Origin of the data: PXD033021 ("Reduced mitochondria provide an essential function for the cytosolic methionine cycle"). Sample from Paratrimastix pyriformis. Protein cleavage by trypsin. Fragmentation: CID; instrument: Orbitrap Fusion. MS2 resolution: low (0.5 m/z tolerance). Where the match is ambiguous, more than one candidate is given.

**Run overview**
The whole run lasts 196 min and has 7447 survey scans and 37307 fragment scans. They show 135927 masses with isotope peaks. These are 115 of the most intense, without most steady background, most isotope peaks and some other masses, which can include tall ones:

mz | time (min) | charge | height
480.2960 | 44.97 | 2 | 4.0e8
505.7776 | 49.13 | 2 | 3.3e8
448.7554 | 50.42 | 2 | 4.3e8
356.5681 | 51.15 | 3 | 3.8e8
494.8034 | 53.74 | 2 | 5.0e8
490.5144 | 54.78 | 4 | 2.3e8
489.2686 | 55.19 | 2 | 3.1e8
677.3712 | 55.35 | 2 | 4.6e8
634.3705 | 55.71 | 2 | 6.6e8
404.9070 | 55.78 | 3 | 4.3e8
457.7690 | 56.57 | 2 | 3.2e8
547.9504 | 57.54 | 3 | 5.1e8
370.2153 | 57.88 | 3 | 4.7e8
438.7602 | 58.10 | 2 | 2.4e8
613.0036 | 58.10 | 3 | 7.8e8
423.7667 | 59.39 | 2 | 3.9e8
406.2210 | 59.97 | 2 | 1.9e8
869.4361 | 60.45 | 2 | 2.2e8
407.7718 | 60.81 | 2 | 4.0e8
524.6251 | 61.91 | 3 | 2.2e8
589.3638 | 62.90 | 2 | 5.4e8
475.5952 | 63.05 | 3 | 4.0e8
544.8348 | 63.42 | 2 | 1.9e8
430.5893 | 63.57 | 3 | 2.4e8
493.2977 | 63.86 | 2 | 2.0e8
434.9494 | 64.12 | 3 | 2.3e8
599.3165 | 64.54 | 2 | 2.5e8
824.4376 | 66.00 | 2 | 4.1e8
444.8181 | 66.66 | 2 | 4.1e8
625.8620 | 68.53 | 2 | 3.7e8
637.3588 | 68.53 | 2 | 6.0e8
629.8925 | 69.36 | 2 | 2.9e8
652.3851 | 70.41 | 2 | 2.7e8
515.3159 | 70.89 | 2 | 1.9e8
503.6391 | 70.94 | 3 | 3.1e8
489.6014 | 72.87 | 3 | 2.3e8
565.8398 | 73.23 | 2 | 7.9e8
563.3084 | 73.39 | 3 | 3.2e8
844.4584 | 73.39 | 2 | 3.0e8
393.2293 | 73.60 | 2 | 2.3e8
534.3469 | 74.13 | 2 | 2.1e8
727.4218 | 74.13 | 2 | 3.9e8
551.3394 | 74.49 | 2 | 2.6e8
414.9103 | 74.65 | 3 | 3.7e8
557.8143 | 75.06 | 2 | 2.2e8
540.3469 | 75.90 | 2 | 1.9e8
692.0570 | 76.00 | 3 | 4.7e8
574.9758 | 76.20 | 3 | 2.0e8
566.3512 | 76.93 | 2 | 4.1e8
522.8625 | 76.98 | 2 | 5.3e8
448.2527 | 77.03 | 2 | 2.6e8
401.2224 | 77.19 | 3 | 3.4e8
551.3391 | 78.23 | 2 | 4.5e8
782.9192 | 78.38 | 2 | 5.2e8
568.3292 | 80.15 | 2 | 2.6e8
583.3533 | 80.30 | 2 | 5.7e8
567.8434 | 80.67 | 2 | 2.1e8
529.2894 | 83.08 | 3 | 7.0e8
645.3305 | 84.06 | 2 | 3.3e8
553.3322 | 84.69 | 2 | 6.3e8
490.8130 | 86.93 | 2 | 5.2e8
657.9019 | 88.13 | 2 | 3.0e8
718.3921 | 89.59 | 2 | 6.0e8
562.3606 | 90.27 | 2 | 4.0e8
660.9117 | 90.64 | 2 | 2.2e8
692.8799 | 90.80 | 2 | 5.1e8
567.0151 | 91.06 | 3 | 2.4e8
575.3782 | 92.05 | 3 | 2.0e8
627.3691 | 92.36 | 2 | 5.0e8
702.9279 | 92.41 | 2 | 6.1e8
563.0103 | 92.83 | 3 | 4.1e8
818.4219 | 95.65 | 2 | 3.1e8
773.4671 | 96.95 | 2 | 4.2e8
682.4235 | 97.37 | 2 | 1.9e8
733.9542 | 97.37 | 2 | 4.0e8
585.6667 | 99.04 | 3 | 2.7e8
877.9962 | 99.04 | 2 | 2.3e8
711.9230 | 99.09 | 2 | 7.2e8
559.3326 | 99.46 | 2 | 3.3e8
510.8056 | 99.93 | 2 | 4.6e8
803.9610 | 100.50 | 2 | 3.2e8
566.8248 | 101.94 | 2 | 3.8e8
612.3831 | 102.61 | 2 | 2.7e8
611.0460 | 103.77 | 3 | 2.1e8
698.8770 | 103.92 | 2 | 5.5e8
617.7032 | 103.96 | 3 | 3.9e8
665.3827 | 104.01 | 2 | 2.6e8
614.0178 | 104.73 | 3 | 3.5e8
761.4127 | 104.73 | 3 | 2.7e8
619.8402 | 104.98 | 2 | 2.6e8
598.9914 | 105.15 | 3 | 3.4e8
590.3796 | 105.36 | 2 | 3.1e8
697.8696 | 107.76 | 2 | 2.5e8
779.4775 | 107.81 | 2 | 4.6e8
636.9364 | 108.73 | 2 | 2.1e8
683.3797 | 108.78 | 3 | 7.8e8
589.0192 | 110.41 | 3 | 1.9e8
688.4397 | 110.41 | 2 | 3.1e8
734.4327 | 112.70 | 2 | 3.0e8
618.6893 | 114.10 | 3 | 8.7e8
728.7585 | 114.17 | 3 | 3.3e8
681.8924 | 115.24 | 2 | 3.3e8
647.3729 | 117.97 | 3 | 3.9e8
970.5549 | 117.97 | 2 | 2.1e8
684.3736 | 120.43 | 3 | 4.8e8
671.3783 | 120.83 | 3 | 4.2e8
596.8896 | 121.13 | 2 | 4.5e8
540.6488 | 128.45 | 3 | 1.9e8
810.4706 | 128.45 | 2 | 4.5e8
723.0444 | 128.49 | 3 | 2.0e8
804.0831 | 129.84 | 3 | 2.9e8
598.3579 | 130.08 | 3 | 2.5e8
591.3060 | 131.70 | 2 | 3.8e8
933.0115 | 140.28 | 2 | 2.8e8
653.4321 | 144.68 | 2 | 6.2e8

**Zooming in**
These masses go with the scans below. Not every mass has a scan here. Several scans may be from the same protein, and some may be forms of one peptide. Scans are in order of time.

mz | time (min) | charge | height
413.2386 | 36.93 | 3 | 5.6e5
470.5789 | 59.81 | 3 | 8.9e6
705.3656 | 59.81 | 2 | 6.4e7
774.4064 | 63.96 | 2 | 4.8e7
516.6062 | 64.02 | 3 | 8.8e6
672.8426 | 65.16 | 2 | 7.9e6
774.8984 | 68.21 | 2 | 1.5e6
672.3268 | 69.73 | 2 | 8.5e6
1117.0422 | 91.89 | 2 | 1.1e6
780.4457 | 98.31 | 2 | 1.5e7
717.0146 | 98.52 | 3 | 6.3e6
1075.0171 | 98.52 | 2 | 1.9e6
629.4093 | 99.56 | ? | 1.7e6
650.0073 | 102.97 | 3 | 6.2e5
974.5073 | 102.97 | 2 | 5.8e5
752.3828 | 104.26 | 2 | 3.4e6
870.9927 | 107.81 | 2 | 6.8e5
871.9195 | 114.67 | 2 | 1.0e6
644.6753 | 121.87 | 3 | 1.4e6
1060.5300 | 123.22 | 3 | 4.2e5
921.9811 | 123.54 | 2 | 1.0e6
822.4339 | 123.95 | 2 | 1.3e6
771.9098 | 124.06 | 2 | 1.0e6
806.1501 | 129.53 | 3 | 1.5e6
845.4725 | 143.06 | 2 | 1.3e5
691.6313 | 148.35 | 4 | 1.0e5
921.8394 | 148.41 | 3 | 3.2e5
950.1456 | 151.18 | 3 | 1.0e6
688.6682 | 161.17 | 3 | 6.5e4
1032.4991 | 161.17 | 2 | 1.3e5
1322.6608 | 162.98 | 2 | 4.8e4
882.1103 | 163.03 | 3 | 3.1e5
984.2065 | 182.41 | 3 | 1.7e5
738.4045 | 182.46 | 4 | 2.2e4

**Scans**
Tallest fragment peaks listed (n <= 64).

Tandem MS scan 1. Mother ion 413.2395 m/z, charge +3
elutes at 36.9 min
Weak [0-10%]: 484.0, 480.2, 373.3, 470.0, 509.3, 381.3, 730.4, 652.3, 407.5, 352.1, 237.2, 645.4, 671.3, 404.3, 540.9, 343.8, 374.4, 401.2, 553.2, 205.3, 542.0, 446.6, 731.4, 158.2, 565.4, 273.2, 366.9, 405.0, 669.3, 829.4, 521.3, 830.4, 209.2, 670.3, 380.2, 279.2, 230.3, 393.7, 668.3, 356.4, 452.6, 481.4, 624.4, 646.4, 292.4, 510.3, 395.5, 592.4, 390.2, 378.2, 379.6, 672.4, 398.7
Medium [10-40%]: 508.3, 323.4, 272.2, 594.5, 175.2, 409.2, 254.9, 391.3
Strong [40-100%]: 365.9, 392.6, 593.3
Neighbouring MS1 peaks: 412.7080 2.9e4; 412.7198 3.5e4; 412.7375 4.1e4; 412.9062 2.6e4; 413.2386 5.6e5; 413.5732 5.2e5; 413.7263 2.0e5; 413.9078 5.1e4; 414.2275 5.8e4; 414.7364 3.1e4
Proposed peptide: (tmt)-SYIHVHPR
Estimated probability: 0.99
From: Tenascin (PAPYR_951, A0ABQ8UT77)
Identified fragments:
- b4^2, 365.9
- b3, 593.3
- y4, 508.3
- y5^2, 323.4
- y2, 272.2
- b3 isotope, 594.5
- y1, 175.2
- y3, 409.2
- y4^2, 254.9
- y3-H2O, 391.3
- b6^2, 484.0
- b2, 480.2
- y4 isotope, 509.3
- b4, 730.4
- y5, 645.4
- b4 isotope, 731.4
- y1-NH3, 158.2
- a3, 565.4
- b5, 829.4
- b2 isotope, 481.4
- y5 isotope, 646.4

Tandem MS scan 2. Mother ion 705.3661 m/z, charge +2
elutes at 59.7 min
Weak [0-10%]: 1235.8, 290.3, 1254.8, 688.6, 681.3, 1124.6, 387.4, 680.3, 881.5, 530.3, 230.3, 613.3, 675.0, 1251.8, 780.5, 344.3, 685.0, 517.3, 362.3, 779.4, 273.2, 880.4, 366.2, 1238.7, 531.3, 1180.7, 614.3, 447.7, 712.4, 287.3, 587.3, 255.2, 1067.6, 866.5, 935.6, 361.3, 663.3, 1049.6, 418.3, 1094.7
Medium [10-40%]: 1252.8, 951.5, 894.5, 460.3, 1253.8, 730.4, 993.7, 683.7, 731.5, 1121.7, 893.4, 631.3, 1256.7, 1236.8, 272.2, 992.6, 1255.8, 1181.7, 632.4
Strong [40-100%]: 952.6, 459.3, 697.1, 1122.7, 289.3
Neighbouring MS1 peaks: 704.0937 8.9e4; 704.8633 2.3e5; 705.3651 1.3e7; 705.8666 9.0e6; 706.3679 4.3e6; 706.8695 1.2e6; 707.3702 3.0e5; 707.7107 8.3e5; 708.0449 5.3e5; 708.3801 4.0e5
Proposed peptide: (tmt)-GGDATVYVENR
Estimated probability: 0.99
From: Tenascin (PAPYR_951, A0ABQ8UT77)
Identified fragments:
- b3, 459.3
- y2, 289.3
- y8, 951.5
- b3 isotope, 460.3
- b6, 730.4
- b9, 1121.7
- b7, 893.4
- b5, 631.3
- y2-NH3, 272.2
- b8, 992.6
- b10, 1235.8
- y5, 680.3
- b4, 530.3
- b5-H2O, 613.3
- b2, 344.3
- y4, 517.3
- y6, 779.4
- y7, 880.4
- b6-H2O, 712.4
- b1, 287.3
- y5-NH3, 663.3
- y3, 418.3

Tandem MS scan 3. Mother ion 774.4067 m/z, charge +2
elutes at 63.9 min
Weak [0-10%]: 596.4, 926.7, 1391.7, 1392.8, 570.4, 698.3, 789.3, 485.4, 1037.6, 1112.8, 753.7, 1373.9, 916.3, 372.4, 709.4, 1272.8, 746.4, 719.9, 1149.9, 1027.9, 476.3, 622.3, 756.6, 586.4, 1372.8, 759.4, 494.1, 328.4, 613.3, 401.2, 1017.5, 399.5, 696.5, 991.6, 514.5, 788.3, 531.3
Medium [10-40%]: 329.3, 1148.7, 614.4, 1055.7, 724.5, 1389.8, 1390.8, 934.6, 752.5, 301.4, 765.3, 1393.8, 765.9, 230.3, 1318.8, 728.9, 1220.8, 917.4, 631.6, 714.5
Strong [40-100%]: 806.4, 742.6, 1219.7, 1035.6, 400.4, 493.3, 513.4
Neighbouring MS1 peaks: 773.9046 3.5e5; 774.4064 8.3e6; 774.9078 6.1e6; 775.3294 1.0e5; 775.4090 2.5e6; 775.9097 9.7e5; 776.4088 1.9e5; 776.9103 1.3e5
Proposed peptide: (tmt)-VALTQPSEGC(cam)TR
Estimated probability: 0.99
From: Tenascin (PAPYR_951, A0ABQ8UT77)
Identified fragments:
- y7, 806.4
- b5, 742.6
- y11, 1219.7
- y9, 1035.6
- b2, 400.4
- y4, 493.3
- b3, 513.4
- b1, 329.3
- y10, 1148.7
- b4, 614.4
- b8, 1055.7
- b5-H2O, 724.5
- y8, 934.6
- a1, 301.4
- precursor-H2O^2, 765.3
- y11 isotope, 1220.8
- a5, 714.5
- b4-H2O, 596.4
- b7, 926.7
- b8-H2O, 1037.6
- b9, 1112.8
- b11, 1373.9
- a2, 372.4
- y6, 709.4
- b10, 1272.8
- y10 isotope, 1149.9
- y4-NH3, 476.3
- y5, 622.3
- a4, 586.4
- y4 isotope, 494.1
- b2 isotope, 401.2
- y9-H2O, 1017.5
- b3 isotope, 514.5

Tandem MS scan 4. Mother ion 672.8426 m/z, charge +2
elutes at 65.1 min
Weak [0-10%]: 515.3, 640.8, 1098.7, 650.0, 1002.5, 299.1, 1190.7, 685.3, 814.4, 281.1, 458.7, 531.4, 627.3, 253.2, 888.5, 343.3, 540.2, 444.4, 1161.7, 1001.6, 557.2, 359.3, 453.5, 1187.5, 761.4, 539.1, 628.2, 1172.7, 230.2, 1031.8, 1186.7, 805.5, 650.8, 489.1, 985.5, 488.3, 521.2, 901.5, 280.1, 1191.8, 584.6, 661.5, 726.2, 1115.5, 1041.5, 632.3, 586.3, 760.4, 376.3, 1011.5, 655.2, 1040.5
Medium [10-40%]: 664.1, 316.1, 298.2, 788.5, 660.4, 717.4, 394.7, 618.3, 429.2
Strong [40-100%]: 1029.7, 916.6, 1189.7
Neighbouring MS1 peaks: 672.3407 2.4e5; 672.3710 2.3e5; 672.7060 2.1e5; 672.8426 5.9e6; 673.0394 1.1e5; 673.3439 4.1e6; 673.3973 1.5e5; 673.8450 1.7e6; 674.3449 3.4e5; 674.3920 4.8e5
Proposed peptide: (tmt)-LTSEGAQIC(cam)H
Estimated probability: 0.99
From: Tenascin (PAPYR_951, A0ABQ8UT77)
Identified fragments:
- b8, 1029.7
- b7, 916.6
- b9, 1189.7
- precursor-H2O^2, 664.1
- y2, 316.1
- y2-H2O, 298.2
- b6, 788.5
- b4, 660.4
- b5, 717.4
- y3, 429.2
- y9, 1002.5
- b9 isotope, 1190.7
- y6, 685.3
- y7, 814.4
- b3, 531.4
- a7, 888.5
- b1, 343.3
- y4-NH3, 540.2
- b2, 444.4
- y4, 557.2
- b9-NH3, 1172.7
- y9-NH3, 985.5
- y8, 901.5
- b4 isotope, 661.5
- b8-H2O, 1011.5

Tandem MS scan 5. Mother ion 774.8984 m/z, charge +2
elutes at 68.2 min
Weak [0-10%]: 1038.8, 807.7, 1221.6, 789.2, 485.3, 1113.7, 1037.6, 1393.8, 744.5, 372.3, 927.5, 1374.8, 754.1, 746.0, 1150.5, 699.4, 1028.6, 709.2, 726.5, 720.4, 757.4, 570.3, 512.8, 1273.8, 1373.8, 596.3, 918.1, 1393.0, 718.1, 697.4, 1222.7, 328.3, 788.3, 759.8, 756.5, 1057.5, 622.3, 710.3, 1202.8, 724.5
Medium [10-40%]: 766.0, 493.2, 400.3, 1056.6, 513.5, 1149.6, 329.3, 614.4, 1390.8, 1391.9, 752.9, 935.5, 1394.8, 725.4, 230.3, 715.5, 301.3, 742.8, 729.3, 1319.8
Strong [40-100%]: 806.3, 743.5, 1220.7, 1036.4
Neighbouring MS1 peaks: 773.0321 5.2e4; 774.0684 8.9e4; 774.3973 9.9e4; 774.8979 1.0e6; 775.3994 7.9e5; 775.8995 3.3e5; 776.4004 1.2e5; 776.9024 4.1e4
Compared with scan 3, the neutral mass is about 0.98 Da heavier. The peaks in common include that scan's b1, b2, b3, b4, y4, y5, y6 and y7.
Proposed peptide: (tmt)-VALTQ(deam)PSEGC(cam)TR
Estimated probability: 0.99
From: Tenascin (PAPYR_951, A0ABQ8UT77)
Identified fragments:
- y7, 806.3
- b5, 743.5
- y11, 1220.7
- y9, 1036.4
- precursor-H2O^2, 766.0
- y4, 493.2
- b2, 400.3
- b8, 1056.6
- b3, 513.5
- y10, 1149.6
- b1, 329.3
- b4, 614.4
- y8, 935.5
- b5-H2O, 725.4
- a5, 715.5
- a1, 301.3
- b8-H2O, 1038.8
- y11 isotope, 1221.6
- y7-NH3, 789.2
- a3, 485.3
- b9, 1113.7
- y9 isotope, 1037.6
- b5 isotope, 744.5
- a2, 372.3
- b7, 927.5
- b11, 1374.8
- y10 isotope, 1150.5
- a8, 1028.6
- y6, 709.2
- b10, 1273.8
- b4-H2O, 596.3
- y7-H2O, 788.3
- b8 isotope, 1057.5
- y5, 622.3
- y6 isotope, 710.3

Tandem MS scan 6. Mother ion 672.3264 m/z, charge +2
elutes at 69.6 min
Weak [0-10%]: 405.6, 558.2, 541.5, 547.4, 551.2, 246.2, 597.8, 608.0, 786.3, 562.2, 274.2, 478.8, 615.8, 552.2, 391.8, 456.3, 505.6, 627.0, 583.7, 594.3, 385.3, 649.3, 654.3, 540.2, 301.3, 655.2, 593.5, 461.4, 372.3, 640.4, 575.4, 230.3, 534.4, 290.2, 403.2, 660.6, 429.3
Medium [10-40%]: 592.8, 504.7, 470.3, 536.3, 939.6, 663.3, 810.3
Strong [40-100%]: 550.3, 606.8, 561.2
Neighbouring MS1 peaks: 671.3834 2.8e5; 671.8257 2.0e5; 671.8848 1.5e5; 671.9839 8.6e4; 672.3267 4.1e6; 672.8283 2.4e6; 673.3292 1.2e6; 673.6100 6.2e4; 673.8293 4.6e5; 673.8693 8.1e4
Proposed peptide: (tmt)-AAGEDHEC(cam)IL
Estimated probability: 0.99
From: Tenascin (PAPYR_951, A0ABQ8UT77)
Identified fragments:
- b8^2, 550.3
- b9^2, 606.8
- b7^2, 470.3
- b7, 939.6
- precursor-H2O^2, 663.3
- b6, 810.3
- b4, 558.2
- y6, 786.3

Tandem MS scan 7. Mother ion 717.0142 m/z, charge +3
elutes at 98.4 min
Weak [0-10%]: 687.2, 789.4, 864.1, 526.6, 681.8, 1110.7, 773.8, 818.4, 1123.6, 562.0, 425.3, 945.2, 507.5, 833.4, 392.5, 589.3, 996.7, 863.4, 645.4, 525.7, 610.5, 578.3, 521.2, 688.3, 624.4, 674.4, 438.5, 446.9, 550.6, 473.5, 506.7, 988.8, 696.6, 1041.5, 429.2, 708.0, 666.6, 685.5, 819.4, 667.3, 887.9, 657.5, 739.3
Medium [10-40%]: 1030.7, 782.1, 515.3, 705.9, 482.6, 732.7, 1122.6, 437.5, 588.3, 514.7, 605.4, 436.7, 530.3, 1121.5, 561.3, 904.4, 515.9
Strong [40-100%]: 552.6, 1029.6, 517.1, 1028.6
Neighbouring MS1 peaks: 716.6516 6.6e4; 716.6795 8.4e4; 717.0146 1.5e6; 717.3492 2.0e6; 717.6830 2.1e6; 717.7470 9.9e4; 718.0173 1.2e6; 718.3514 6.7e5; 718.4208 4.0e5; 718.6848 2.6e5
Proposed peptide: (tmt)-AQSESC(cam)ASAPLMVYYSR
Estimated probability: 0.99
From: Tenascin (PAPYR_951, A0ABQ8UT77)
Identified fragments:
- b9-H2O^2, 552.6
- b8-H2O^2, 517.1
- y8, 1028.6
- y4, 588.3
- y8^2, 514.7
- b9, 1121.5
- b9^2, 561.3
- y5, 687.2
- y6, 818.4
- y3, 425.3
- y4 isotope, 589.3
- b4, 645.4
- b8^2, 525.7
- y9^2, 550.6
- b2, 429.2
- b11^2, 666.6
- y6 isotope, 819.4

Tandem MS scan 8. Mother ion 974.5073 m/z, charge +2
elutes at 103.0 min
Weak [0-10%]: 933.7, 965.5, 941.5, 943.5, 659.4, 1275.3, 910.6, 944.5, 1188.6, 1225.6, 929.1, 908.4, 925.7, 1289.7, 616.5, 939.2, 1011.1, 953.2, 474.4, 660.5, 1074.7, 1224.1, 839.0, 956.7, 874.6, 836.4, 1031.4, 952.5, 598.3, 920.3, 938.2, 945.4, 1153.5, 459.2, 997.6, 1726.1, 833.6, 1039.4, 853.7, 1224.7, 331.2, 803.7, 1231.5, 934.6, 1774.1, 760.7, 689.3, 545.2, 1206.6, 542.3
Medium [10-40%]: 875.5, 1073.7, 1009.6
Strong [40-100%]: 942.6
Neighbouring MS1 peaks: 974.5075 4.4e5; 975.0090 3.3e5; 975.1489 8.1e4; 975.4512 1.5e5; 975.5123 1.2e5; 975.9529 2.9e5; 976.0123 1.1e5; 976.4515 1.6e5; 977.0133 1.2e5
Proposed peptide: (tmt)-TQTVTN(deam)GVSYM(ox)FVVR
Estimated probability: 0.98
From: Tenascin (PAPYR_951, A0ABQ8UT77)
Identified fragments:
- b6, 875.5
- y9, 1073.7
- precursor-H2O^2, 965.5
- b4, 659.4
- y10, 1188.6
- b4 isotope, 660.5
- y9 isotope, 1074.7

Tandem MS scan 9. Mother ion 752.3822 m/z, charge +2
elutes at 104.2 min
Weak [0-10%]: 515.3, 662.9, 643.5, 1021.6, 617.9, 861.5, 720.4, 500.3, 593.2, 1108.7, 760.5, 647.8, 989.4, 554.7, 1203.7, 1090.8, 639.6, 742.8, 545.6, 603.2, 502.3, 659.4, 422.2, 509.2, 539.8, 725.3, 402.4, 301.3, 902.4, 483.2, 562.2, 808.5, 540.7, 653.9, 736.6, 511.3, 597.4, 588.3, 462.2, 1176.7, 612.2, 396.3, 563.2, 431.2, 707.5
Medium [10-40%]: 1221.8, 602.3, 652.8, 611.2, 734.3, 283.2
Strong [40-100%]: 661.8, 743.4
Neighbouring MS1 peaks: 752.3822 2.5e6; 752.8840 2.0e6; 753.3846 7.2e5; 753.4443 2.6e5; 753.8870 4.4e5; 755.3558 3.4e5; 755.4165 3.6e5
Proposed peptide: (tmt)-ATLSGTTC(cam)SLTY
Estimated probability: 0.99
From: Tenascin (PAPYR_951, A0ABQ8UT77)
Identified fragments:
- precursor-H2O^2, 743.4
- b10, 1221.8
- b4, 602.3
- y2, 283.2
- b3, 515.3
- y5, 643.5
- b8, 1021.6
- b7, 861.5
- b9, 1108.7
- b6, 760.5
- y9, 989.4
- b9-H2O, 1090.8
- b4 isotope, 603.2

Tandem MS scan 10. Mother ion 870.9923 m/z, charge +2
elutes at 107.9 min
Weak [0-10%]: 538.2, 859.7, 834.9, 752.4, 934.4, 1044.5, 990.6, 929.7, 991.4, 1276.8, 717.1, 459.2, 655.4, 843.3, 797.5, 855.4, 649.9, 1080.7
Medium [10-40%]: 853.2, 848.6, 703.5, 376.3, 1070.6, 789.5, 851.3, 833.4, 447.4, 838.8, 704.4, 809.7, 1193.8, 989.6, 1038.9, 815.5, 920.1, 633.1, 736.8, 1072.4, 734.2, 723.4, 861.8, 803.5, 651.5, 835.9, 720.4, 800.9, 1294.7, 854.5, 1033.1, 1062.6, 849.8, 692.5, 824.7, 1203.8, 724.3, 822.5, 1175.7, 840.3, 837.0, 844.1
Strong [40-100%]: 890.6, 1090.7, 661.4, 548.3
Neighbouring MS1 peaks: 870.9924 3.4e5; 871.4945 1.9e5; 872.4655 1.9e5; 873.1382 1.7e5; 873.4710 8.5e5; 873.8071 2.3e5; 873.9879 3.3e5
Proposed peptide: LC(cam)YTITVTQITAK(tmt)
Estimated probability: 0.99
From: Tenascin (PAPYR_951, A0ABQ8UT77)
Identified fragments:
- y6, 890.6
- y8, 1090.7
- y4, 661.4
- y3, 548.3
- y1, 376.3
- y5, 789.5
- b7, 851.3
- b7-H2O, 833.4
- y2, 447.4
- b10, 1193.8
- y7, 989.6
- b5, 651.5
- b11, 1294.7
- b9-H2O, 1062.6
- y9, 1203.8
- b10-H2O, 1175.7
- b4, 538.2
- b6, 752.4
- y7 isotope, 990.6
- b11-H2O, 1276.8
- b9, 1080.7

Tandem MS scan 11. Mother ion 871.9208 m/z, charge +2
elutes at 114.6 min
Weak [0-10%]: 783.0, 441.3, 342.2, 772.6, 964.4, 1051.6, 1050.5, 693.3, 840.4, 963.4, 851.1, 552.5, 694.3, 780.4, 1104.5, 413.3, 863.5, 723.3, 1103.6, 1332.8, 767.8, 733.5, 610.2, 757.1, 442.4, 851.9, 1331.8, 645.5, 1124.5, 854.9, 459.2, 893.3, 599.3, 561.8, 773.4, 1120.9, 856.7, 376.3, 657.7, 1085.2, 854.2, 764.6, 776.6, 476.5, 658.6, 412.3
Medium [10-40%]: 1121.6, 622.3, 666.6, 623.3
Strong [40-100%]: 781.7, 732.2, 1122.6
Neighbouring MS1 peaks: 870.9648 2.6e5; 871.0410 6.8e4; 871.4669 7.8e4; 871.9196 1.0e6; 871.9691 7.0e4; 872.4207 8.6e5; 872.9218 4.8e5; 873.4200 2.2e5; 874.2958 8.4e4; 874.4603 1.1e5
Proposed peptide: (tmt)-AQSESC(cam)ASAPLMVY
Estimated probability: 0.99
From: Tenascin (PAPYR_951, A0ABQ8UT77)
Identified fragments:
- b5, 732.2
- b9, 1121.6
- y5, 622.3
- b8, 1050.5
- y6, 693.3
- b7, 963.4
- y7, 780.4
- b9-NH3, 1104.5
- b9-H2O, 1103.6

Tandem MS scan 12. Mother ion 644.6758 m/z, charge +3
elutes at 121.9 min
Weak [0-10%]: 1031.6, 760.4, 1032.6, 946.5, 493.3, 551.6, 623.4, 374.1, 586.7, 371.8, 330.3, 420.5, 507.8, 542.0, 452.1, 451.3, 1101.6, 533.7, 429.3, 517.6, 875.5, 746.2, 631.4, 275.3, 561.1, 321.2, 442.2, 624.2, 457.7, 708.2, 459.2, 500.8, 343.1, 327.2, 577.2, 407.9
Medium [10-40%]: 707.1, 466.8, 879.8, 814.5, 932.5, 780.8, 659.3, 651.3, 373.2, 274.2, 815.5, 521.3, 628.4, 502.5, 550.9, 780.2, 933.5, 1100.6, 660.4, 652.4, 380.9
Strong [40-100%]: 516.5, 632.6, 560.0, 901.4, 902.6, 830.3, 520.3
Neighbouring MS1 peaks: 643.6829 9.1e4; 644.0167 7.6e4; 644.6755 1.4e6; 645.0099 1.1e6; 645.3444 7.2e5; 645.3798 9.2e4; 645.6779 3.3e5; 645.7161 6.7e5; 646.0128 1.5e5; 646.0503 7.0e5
Proposed peptide: (tmt)-TQTVTN(deam)GVSYMFVVR
Estimated probability: 0.95
From: Tenascin (PAPYR_951, A0ABQ8UT77)
Identified fragments:
- b8^2, 516.5
- b9^2, 560.0
- y7, 901.4
- b13^2, 830.3
- y4, 520.3
- b11^2, 707.1
- b7^2, 466.8
- b14^2, 879.8
- y6, 814.5
- b7, 932.5
- b12^2, 780.8
- b4, 659.3
- y5, 651.3
- y3, 373.2
- y2, 274.2
- y6 isotope, 815.5
- y4 isotope, 521.3
- y11-H2O^2, 628.4
- b9-H2O^2, 550.9
- b7 isotope, 933.5
- b9-H2O, 1100.6
- b4 isotope, 660.4
- y5 isotope, 652.4
- b5^2, 380.9
- b8, 1031.6
- b5, 760.4
- y3 isotope, 374.1
- y10^2, 586.7
- y7^2, 451.3
- b9-H2O isotope, 1101.6
- b6, 875.5
- b2, 459.2
- y8^2, 500.8

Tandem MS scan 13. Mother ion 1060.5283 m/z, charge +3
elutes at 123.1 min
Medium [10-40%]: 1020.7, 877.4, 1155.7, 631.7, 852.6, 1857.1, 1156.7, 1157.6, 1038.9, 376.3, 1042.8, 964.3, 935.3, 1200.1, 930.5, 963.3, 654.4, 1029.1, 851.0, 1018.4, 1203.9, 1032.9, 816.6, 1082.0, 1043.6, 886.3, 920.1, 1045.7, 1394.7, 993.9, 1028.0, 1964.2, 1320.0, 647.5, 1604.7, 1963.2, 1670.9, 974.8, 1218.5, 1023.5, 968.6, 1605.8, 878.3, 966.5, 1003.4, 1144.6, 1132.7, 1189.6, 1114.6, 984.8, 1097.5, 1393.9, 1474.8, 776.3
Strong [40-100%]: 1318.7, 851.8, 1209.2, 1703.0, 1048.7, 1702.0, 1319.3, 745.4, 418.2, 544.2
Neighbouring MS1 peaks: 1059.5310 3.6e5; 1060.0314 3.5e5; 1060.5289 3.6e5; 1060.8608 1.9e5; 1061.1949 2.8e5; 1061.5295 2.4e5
Proposed peptide: (tmt)-GEQMTTPGSYIEFSVSM(ox)ATTANSPAK(tmt)
Estimated probability: 0.90
From: Tenascin (PAPYR_951, A0ABQ8UT77)
Identified fragments:
- y23^2 or b23^2, 1318.7
- b21-H2O^2, 1209.2
- y5, 745.4
- y3 or b3, 544.2
- b6, 877.4
- y1, 376.3
- b16-H2O^2, 963.3
- y8, 1018.4
- y6, 816.6
- b18^2, 1082.0
- b15-H2O^2, 920.1
- b11, 1394.7
- b13, 1670.9
- b21^2 or y10-H2O, 1218.5
- b6 isotope, 878.3
- a8, 1003.4
- b5, 776.3

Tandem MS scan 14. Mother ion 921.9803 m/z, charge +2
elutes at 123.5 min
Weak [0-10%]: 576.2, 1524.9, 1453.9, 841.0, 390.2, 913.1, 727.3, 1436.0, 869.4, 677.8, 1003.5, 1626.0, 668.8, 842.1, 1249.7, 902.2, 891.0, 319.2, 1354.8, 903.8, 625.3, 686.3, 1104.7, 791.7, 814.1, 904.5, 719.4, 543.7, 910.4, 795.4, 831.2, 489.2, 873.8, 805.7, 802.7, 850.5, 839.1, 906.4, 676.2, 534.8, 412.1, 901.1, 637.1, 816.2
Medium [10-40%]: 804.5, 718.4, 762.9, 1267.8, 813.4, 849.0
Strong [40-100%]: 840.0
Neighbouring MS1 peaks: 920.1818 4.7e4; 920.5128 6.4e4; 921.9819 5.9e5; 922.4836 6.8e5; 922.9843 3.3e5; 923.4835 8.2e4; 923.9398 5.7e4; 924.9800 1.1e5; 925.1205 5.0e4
Proposed peptide: (tmt)-ELTIDTTTYSVATAQ
Estimated probability: 0.99
From: Tenascin (PAPYR_951, A0ABQ8UT77)
Identified fragments:
- y8, 840.0
- b9, 1267.8
- y6, 576.2
- b12, 1524.9
- b11, 1453.9
- y8 isotope, 841.0
- y4, 390.2
- precursor-H2O^2, 913.1
- b11-H2O, 1436.0
- b7, 1003.5
- b13, 1626.0
- b9-H2O, 1249.7
- y3, 319.2
- b10, 1354.8
- b8, 1104.7

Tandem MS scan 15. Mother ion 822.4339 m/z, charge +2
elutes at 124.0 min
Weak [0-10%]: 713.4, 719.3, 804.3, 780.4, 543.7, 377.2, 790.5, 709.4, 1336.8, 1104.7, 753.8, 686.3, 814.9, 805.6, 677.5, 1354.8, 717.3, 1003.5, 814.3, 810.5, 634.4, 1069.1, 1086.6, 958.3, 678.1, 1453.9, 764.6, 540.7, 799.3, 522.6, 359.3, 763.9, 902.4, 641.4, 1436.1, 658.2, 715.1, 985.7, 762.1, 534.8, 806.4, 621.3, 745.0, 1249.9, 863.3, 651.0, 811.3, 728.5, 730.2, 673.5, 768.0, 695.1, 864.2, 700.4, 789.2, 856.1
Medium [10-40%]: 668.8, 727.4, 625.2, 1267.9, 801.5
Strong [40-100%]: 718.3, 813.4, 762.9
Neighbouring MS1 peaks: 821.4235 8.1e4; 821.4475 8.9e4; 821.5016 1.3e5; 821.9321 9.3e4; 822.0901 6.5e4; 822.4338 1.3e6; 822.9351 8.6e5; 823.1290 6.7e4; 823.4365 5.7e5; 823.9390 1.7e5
Against scan 14, the neutral mass is about 199.09 Da lighter. The peaks in common include that scan's b7, b8, b9, b10 and b11. Moved by the same mass: scan 14's y6 to 377.2 (y4 here).
Proposed peptide: (tmt)-ELTIDTTTYSVAT
Estimated probability: 0.99
From: Tenascin (PAPYR_951, A0ABQ8UT77)
Identified fragments:
- precursor-H2O^2, 813.4
- b9, 1267.9
- b5, 801.5
- y4, 377.2
- b10-H2O, 1336.8
- b8, 1104.7
- b10, 1354.8
- b7, 1003.5
- b11, 1453.9
- b1, 359.3
- b6, 902.4
- y6, 641.4
- b7-H2O, 985.7

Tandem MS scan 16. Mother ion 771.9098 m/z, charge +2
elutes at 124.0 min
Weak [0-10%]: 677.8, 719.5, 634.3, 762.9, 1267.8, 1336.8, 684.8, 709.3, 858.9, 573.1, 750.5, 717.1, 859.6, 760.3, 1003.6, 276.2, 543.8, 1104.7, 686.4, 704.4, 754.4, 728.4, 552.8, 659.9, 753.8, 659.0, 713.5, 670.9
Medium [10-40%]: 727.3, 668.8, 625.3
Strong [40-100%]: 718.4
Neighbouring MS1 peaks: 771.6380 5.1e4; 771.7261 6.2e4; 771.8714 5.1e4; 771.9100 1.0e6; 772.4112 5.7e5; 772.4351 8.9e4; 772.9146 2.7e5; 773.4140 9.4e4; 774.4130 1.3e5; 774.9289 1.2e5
Against scan 15, this peptide measures about 101.05 Da lighter. The peaks in common include scan 15's b7 and b9. Shifted by that mass: that scan's y4 to 276.2 (y3 here).
Proposed peptide: (tmt)-ELTIDTTTYSVA
Estimated probability: 0.90
From: Tenascin (PAPYR_951, A0ABQ8UT77)
Identified fragments:
- precursor-H2O^2, 762.9
- b9, 1267.8
- b10-H2O, 1336.8
- b7, 1003.6
- y3, 276.2

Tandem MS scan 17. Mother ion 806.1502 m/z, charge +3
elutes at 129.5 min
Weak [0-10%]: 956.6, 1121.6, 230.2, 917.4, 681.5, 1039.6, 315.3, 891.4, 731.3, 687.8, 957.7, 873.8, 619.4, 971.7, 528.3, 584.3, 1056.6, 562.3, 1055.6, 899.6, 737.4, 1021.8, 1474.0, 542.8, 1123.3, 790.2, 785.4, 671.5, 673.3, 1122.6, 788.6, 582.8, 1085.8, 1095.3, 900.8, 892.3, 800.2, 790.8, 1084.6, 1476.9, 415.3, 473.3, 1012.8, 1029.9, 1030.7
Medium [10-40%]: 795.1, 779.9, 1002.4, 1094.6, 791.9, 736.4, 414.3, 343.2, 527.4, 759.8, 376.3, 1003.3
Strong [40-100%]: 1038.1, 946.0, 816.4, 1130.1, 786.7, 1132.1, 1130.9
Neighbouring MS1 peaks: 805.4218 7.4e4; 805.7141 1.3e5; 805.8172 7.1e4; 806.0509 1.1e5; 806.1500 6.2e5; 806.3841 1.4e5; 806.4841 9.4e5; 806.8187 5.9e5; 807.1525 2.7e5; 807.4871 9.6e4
Proposed peptide: (tmt)-IALGSDLGVFLRPTQGSVK(tmt)
Estimated probability: 0.99
From: Tenascin (PAPYR_951, A0ABQ8UT77)
Identified fragments:
- y18^2, 1038.1
- y16^2, 946.0
- y13^2, 816.4
- b6, 786.7
- y17^2, 1002.4
- b12^2, 736.4
- b2, 414.3
- b1, 343.2
- b3, 527.4
- y12^2, 759.8
- y1, 376.3
- b8, 956.6
- y15^2, 917.4
- y10^2, 681.5
- a1, 315.3
- b8 isotope, 957.7
- y14^2, 873.8
- y4, 619.4
- b17^2, 971.7
- b4, 584.3
- y3, 562.3
- b9, 1055.6
- b5, 671.5
- precursor-H2O^3, 800.2
- y8-NH3, 1084.6
- b2 isotope, 415.3
- y7^2, 473.3

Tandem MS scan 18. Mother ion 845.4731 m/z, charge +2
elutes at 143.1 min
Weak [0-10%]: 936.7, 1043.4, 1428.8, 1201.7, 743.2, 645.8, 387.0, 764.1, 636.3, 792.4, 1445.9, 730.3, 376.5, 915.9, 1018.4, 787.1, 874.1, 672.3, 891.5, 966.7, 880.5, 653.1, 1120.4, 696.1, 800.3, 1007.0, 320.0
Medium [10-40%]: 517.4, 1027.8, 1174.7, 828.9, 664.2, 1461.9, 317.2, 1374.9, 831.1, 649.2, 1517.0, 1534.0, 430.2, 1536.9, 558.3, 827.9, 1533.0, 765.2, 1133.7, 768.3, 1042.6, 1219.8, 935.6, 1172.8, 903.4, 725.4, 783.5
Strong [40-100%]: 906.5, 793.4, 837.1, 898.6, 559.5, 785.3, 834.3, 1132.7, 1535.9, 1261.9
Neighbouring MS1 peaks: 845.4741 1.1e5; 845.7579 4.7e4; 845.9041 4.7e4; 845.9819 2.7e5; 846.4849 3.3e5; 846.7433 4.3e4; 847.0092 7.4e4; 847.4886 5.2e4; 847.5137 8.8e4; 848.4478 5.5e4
Proposed peptide: (tmt)-DTLLAFLEPTANR
Estimated probability: 0.90
From: Tenascin (PAPYR_951, A0ABQ8UT77)
Identified fragments:
- b3, 559.5
- b8, 1132.7
- a1, 317.2
- y5, 558.3
- b8 isotope, 1133.7
- b5-H2O, 725.4
- y7-NH3, 783.5
- a9, 1201.7
- y9, 1018.4
- b4, 672.3
- y7, 800.3

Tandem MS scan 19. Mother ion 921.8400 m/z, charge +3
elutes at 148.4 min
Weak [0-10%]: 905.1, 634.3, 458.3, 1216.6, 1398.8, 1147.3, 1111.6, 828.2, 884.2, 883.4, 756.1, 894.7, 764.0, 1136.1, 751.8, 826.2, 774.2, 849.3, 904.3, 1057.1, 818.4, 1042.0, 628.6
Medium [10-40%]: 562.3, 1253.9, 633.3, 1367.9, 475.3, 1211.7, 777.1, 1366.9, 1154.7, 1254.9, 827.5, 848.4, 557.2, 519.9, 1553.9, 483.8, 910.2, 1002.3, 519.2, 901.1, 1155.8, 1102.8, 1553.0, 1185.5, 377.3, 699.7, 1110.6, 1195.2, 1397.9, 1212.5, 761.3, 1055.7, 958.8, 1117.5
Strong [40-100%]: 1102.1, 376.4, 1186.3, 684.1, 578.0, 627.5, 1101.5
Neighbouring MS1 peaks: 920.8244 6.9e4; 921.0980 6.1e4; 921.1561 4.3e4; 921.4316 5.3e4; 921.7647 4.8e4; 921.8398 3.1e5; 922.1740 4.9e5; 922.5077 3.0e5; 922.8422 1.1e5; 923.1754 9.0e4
Proposed peptide: (tmt)-LDVPASATAVVLWTDM(ox)SQASVK(tmt)
Estimated probability: 0.99
From: Tenascin (PAPYR_951, A0ABQ8UT77)
Identified fragments:
- y1, 376.4
- b12^2, 684.1
- b10^2, 578.0
- b11^2, 627.5
- b19^2, 1101.5
- y3, 562.3
- b11, 1253.9
- y4, 633.3
- y2, 475.3
- y9, 1211.7
- b13^2, 777.1
- b12, 1366.9
- b10, 1154.7
- b11 isotope, 1254.9
- b14^2, 827.5
- y6, 848.4
- b3, 557.2
- b13 isotope, 1553.9
- b17^2, 1002.3
- b10 isotope, 1155.8
- b13, 1553.0
- y1 isotope, 377.3
- y10^2, 699.7
- y8, 1110.6
- y10, 1397.9
- y9 isotope, 1212.5
- y5, 761.3
- b9 or y18^2, 1055.7
- b16^2, 958.8
- y4 isotope, 634.3
- b2, 458.3
- y10 isotope, 1398.8
- y8 isotope, 1111.6
- b7, 883.4
- y11^2, 756.1
- b20-H2O^2, 1136.1
- y6 isotope, 849.3
- b18-H2O^2, 1057.1
- b14-H2O^2, 818.4

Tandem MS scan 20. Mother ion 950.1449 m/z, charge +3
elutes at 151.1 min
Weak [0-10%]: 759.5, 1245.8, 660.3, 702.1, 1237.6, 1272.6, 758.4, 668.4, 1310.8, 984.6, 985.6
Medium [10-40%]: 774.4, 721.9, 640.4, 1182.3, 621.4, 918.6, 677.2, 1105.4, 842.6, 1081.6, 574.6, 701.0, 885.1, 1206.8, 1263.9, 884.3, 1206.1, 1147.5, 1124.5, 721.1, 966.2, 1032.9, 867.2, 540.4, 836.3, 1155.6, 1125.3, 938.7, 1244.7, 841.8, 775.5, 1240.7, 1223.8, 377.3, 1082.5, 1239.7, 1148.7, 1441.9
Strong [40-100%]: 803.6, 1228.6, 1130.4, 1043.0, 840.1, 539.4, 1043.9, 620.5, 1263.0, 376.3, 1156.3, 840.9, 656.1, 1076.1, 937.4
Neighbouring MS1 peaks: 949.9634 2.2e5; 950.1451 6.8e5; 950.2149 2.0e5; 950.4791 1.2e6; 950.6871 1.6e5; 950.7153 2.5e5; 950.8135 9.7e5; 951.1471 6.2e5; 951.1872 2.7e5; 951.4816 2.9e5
Proposed peptide: (tmt)-TISATAPIYYMYYYDYTYK(tmt)
Estimated probability: 0.99
From: Tenascin (PAPYR_951, A0ABQ8UT77)
Identified fragments:
- y4, 803.6
- y2, 539.4
- y1, 376.3
- b10^2, 656.1
- b6, 774.4
- y3, 640.4
- y5, 918.6
- b16^2, 1105.4
- y6, 1081.6
- b9^2, 574.6
- b13^2, 884.3
- y15^2, 1124.5
- b14^2, 966.2
- y2 isotope, 540.4
- b17^2, 1155.6
- y7, 1244.7
- b6 isotope, 775.5
- y1 isotope, 377.3
- y6 isotope, 1082.5
- b11, 1441.9
- y7 isotope, 1245.8
- b18^2, 1237.6
- b10, 1310.8
- b8, 984.6

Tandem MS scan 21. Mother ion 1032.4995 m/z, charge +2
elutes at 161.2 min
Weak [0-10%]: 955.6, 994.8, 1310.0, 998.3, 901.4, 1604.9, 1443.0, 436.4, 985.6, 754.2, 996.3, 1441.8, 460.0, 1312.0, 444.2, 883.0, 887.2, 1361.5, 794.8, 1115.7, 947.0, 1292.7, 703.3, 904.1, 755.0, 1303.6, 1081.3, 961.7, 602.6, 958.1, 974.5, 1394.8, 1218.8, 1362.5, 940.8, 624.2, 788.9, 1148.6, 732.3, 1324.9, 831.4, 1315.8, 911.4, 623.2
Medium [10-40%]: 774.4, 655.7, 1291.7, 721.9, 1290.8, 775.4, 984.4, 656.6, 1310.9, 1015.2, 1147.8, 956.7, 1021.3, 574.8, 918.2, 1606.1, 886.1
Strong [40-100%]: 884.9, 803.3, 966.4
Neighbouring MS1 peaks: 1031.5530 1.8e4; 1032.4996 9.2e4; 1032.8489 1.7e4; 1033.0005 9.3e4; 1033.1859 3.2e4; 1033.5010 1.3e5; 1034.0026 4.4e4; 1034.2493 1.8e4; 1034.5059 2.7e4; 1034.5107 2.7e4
Relative to scan 20, this peptide measures about 784.43 Da lighter. The peaks in common include scan 20's b6, b10 and b11.
Proposed peptide: (tmt)-TISATAPIYYMYYYD
Estimated probability: 0.99
From: Tenascin (PAPYR_951, A0ABQ8UT77)
Identified fragments:
- b6, 774.4
- y9, 1290.8
- b6 isotope, 775.4
- b10, 1310.9
- b9, 1147.8
- a8, 956.7
- b12, 1604.9
- b11 isotope, 1443.0
- y5, 754.2
- b11, 1441.8
- b10 isotope, 1312.0
- b5, 703.3
- b4, 602.6
- y4, 623.2

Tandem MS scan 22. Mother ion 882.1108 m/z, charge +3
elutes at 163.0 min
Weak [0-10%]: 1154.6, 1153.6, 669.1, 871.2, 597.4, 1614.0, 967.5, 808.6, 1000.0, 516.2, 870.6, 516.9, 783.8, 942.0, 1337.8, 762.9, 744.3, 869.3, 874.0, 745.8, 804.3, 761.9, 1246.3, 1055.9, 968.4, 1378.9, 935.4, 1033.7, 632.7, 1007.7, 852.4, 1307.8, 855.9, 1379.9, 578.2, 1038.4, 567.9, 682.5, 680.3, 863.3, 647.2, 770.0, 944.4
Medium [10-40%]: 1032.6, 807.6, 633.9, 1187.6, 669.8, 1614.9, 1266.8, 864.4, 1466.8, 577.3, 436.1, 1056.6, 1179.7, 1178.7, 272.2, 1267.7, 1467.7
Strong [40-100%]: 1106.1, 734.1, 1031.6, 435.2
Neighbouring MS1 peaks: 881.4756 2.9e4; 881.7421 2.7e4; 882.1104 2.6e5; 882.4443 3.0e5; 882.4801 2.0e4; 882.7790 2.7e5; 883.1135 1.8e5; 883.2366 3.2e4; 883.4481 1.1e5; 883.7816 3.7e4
Proposed peptide: (tmt)-VSSYGEDWLAEFPATDLVYPR
Estimated probability: 0.99
From: Tenascin (PAPYR_951, A0ABQ8UT77)
Identified fragments:
- b11^2, 734.1
- y9, 1031.6
- y3, 435.2
- y9 isotope, 1032.6
- b12^2, 807.6
- b9^2, 633.9
- b10^2, 669.8
- b9, 1266.8
- b11, 1466.8
- b8^2, 577.3
- y3 isotope, 436.1
- y10, 1178.7
- y2, 272.2
- b9 isotope, 1267.7
- b11 isotope, 1467.7
- b8, 1153.6
- b12, 1614.0
- b7, 967.5
- b15^2, 942.0
- b10, 1337.8
- b7 isotope, 968.4
- b6, 852.4
- y11, 1307.8
- b13^2, 855.9

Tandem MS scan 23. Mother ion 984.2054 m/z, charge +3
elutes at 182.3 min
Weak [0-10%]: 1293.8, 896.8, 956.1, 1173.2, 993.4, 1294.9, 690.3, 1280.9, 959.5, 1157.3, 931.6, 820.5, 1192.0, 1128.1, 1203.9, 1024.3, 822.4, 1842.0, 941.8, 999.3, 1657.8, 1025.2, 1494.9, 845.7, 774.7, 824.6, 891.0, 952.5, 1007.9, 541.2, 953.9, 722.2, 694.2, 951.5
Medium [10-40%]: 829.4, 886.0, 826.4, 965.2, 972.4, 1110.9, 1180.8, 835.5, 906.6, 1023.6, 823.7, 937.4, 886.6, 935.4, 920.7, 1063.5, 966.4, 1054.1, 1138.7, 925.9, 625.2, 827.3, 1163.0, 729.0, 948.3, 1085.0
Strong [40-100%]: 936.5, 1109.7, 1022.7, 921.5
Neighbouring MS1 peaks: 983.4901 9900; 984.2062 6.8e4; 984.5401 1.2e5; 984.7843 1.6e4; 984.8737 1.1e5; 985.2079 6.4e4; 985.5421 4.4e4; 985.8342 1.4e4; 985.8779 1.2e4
Proposed peptide: (tmt)-IYMSVLPSAGMDYLASPVPALSLGLR
Estimated probability: 0.99
From: Tenascin (PAPYR_951, A0ABQ8UT77)
Identified fragments:
- b6, 936.5
- y11, 1109.7
- y10, 1022.7
- b15^2, 921.5
- b13^2, 829.4
- b14^2, 886.0
- y8, 826.4
- b16^2, 965.2
- y11 isotope, 1110.9
- y12, 1180.8
- y10 isotope, 1023.6
- b5, 823.7
- b6 isotope, 937.4
- b18^2, 1063.5
- b18-H2O^2, 1054.1
- y9, 925.9
- b10^2, 625.2
- y8 isotope, 827.3
- y14^2, 729.0
- y13, 1293.8
- b16-H2O^2, 956.1
- y13 isotope, 1294.9
- y19^2, 959.5
- b13-H2O^2, 820.5
- b21^2, 1203.9
- b15, 1842.0
- y20-H2O^2, 999.3
- b13, 1657.8
- b12, 1494.9
- b5 isotope, 824.6
- y20^2, 1007.9

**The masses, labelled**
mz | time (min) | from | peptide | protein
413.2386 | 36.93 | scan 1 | (tmt)-SYIHVHPR | Tenascin (A0ABQ8UT77)
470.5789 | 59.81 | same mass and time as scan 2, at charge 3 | (tmt)-GGDATVYVENR | Tenascin (A0ABQ8UT77)
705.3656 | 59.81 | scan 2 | (tmt)-GGDATVYVENR | Tenascin (A0ABQ8UT77)
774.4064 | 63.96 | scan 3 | (tmt)-VALTQPSEGC(cam)TR | Tenascin (A0ABQ8UT77)
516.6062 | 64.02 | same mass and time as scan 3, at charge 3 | (tmt)-VALTQPSEGC(cam)TR | Tenascin (A0ABQ8UT77)
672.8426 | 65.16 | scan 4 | (tmt)-LTSEGAQIC(cam)H | Tenascin (A0ABQ8UT77)
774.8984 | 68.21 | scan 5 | (tmt)-VALTQ(deam)PSEGC(cam)TR | Tenascin (A0ABQ8UT77)
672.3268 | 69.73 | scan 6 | (tmt)-AAGEDHEC(cam)IL | Tenascin (A0ABQ8UT77)
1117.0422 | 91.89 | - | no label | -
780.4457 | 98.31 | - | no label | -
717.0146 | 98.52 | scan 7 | (tmt)-AQSESC(cam)ASAPLMVYYSR | Tenascin (A0ABQ8UT77)
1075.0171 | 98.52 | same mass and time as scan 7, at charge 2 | (tmt)-AQSESC(cam)ASAPLMVYYSR | Tenascin (A0ABQ8UT77)
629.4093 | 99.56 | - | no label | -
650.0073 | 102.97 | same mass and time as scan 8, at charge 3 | (tmt)-TQTVTN(deam)GVSYM(ox)FVVR | Tenascin (A0ABQ8UT77)
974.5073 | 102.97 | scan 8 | (tmt)-TQTVTN(deam)GVSYM(ox)FVVR | Tenascin (A0ABQ8UT77)
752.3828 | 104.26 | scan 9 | (tmt)-ATLSGTTC(cam)SLTY | Tenascin (A0ABQ8UT77)
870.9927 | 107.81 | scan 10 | LC(cam)YTITVTQITAK(tmt) | Tenascin (A0ABQ8UT77)
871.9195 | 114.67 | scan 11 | (tmt)-AQSESC(cam)ASAPLMVY | Tenascin (A0ABQ8UT77)
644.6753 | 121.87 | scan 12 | (tmt)-TQTVTN(deam)GVSYMFVVR | Tenascin (A0ABQ8UT77)
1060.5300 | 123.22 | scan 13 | (tmt)-GEQMTTPGSYIEFSVSM(ox)ATTANSPAK(tmt) | Tenascin (A0ABQ8UT77)
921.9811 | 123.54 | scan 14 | (tmt)-ELTIDTTTYSVATAQ | Tenascin (A0ABQ8UT77)
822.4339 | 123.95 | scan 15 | (tmt)-ELTIDTTTYSVAT | Tenascin (A0ABQ8UT77)
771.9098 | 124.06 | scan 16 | (tmt)-ELTIDTTTYSVA | Tenascin (A0ABQ8UT77)
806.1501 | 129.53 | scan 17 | (tmt)-IALGSDLGVFLRPTQGSVK(tmt) | Tenascin (A0ABQ8UT77)
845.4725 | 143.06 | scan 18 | (tmt)-DTLLAFLEPTANR | Tenascin (A0ABQ8UT77)
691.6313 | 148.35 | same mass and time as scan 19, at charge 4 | (tmt)-LDVPASATAVVLWTDM(ox)SQASVK(tmt) | Tenascin (A0ABQ8UT77)
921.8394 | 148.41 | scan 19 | (tmt)-LDVPASATAVVLWTDM(ox)SQASVK(tmt) | Tenascin (A0ABQ8UT77)
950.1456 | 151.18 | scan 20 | (tmt)-TISATAPIYYMYYYDYTYK(tmt) | Tenascin (A0ABQ8UT77)
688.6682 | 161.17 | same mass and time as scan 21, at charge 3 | (tmt)-TISATAPIYYMYYYD | Tenascin (A0ABQ8UT77)
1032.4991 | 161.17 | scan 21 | (tmt)-TISATAPIYYMYYYD | Tenascin (A0ABQ8UT77)
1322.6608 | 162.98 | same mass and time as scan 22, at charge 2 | (tmt)-VSSYGEDWLAEFPATDLVYPR | Tenascin (A0ABQ8UT77)
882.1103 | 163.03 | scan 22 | (tmt)-VSSYGEDWLAEFPATDLVYPR | Tenascin (A0ABQ8UT77)
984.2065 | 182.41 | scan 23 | (tmt)-IYMSVLPSAGMDYLASPVPALSLGLR | Tenascin (A0ABQ8UT77)
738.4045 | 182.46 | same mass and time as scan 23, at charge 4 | (tmt)-IYMSVLPSAGMDYLASPVPALSLGLR | Tenascin (A0ABQ8UT77)

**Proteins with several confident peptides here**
- Scans 1, 2, 3, 4, 5, 6, 7, 8, 9, 10, 11, 12, 13, 14, 15, 16, 17, 18, 19, 20, 21, 22 and 23: 21 peptides of Tenascin (PAPYR_951, A0ABQ8UT77). These scans cover residues 1068-1078, 1106-1115, 1436-1450, 1476-1490, 1685-1703, 1775-1793, 1858-1883, 2073-2089, 2187-2198, 2292-2312, 2337-2346, 2363-2370, 2485-2497, 2601-2626, 2717-2728, 2763-2784 and 3073-3085 of its 3574 residues.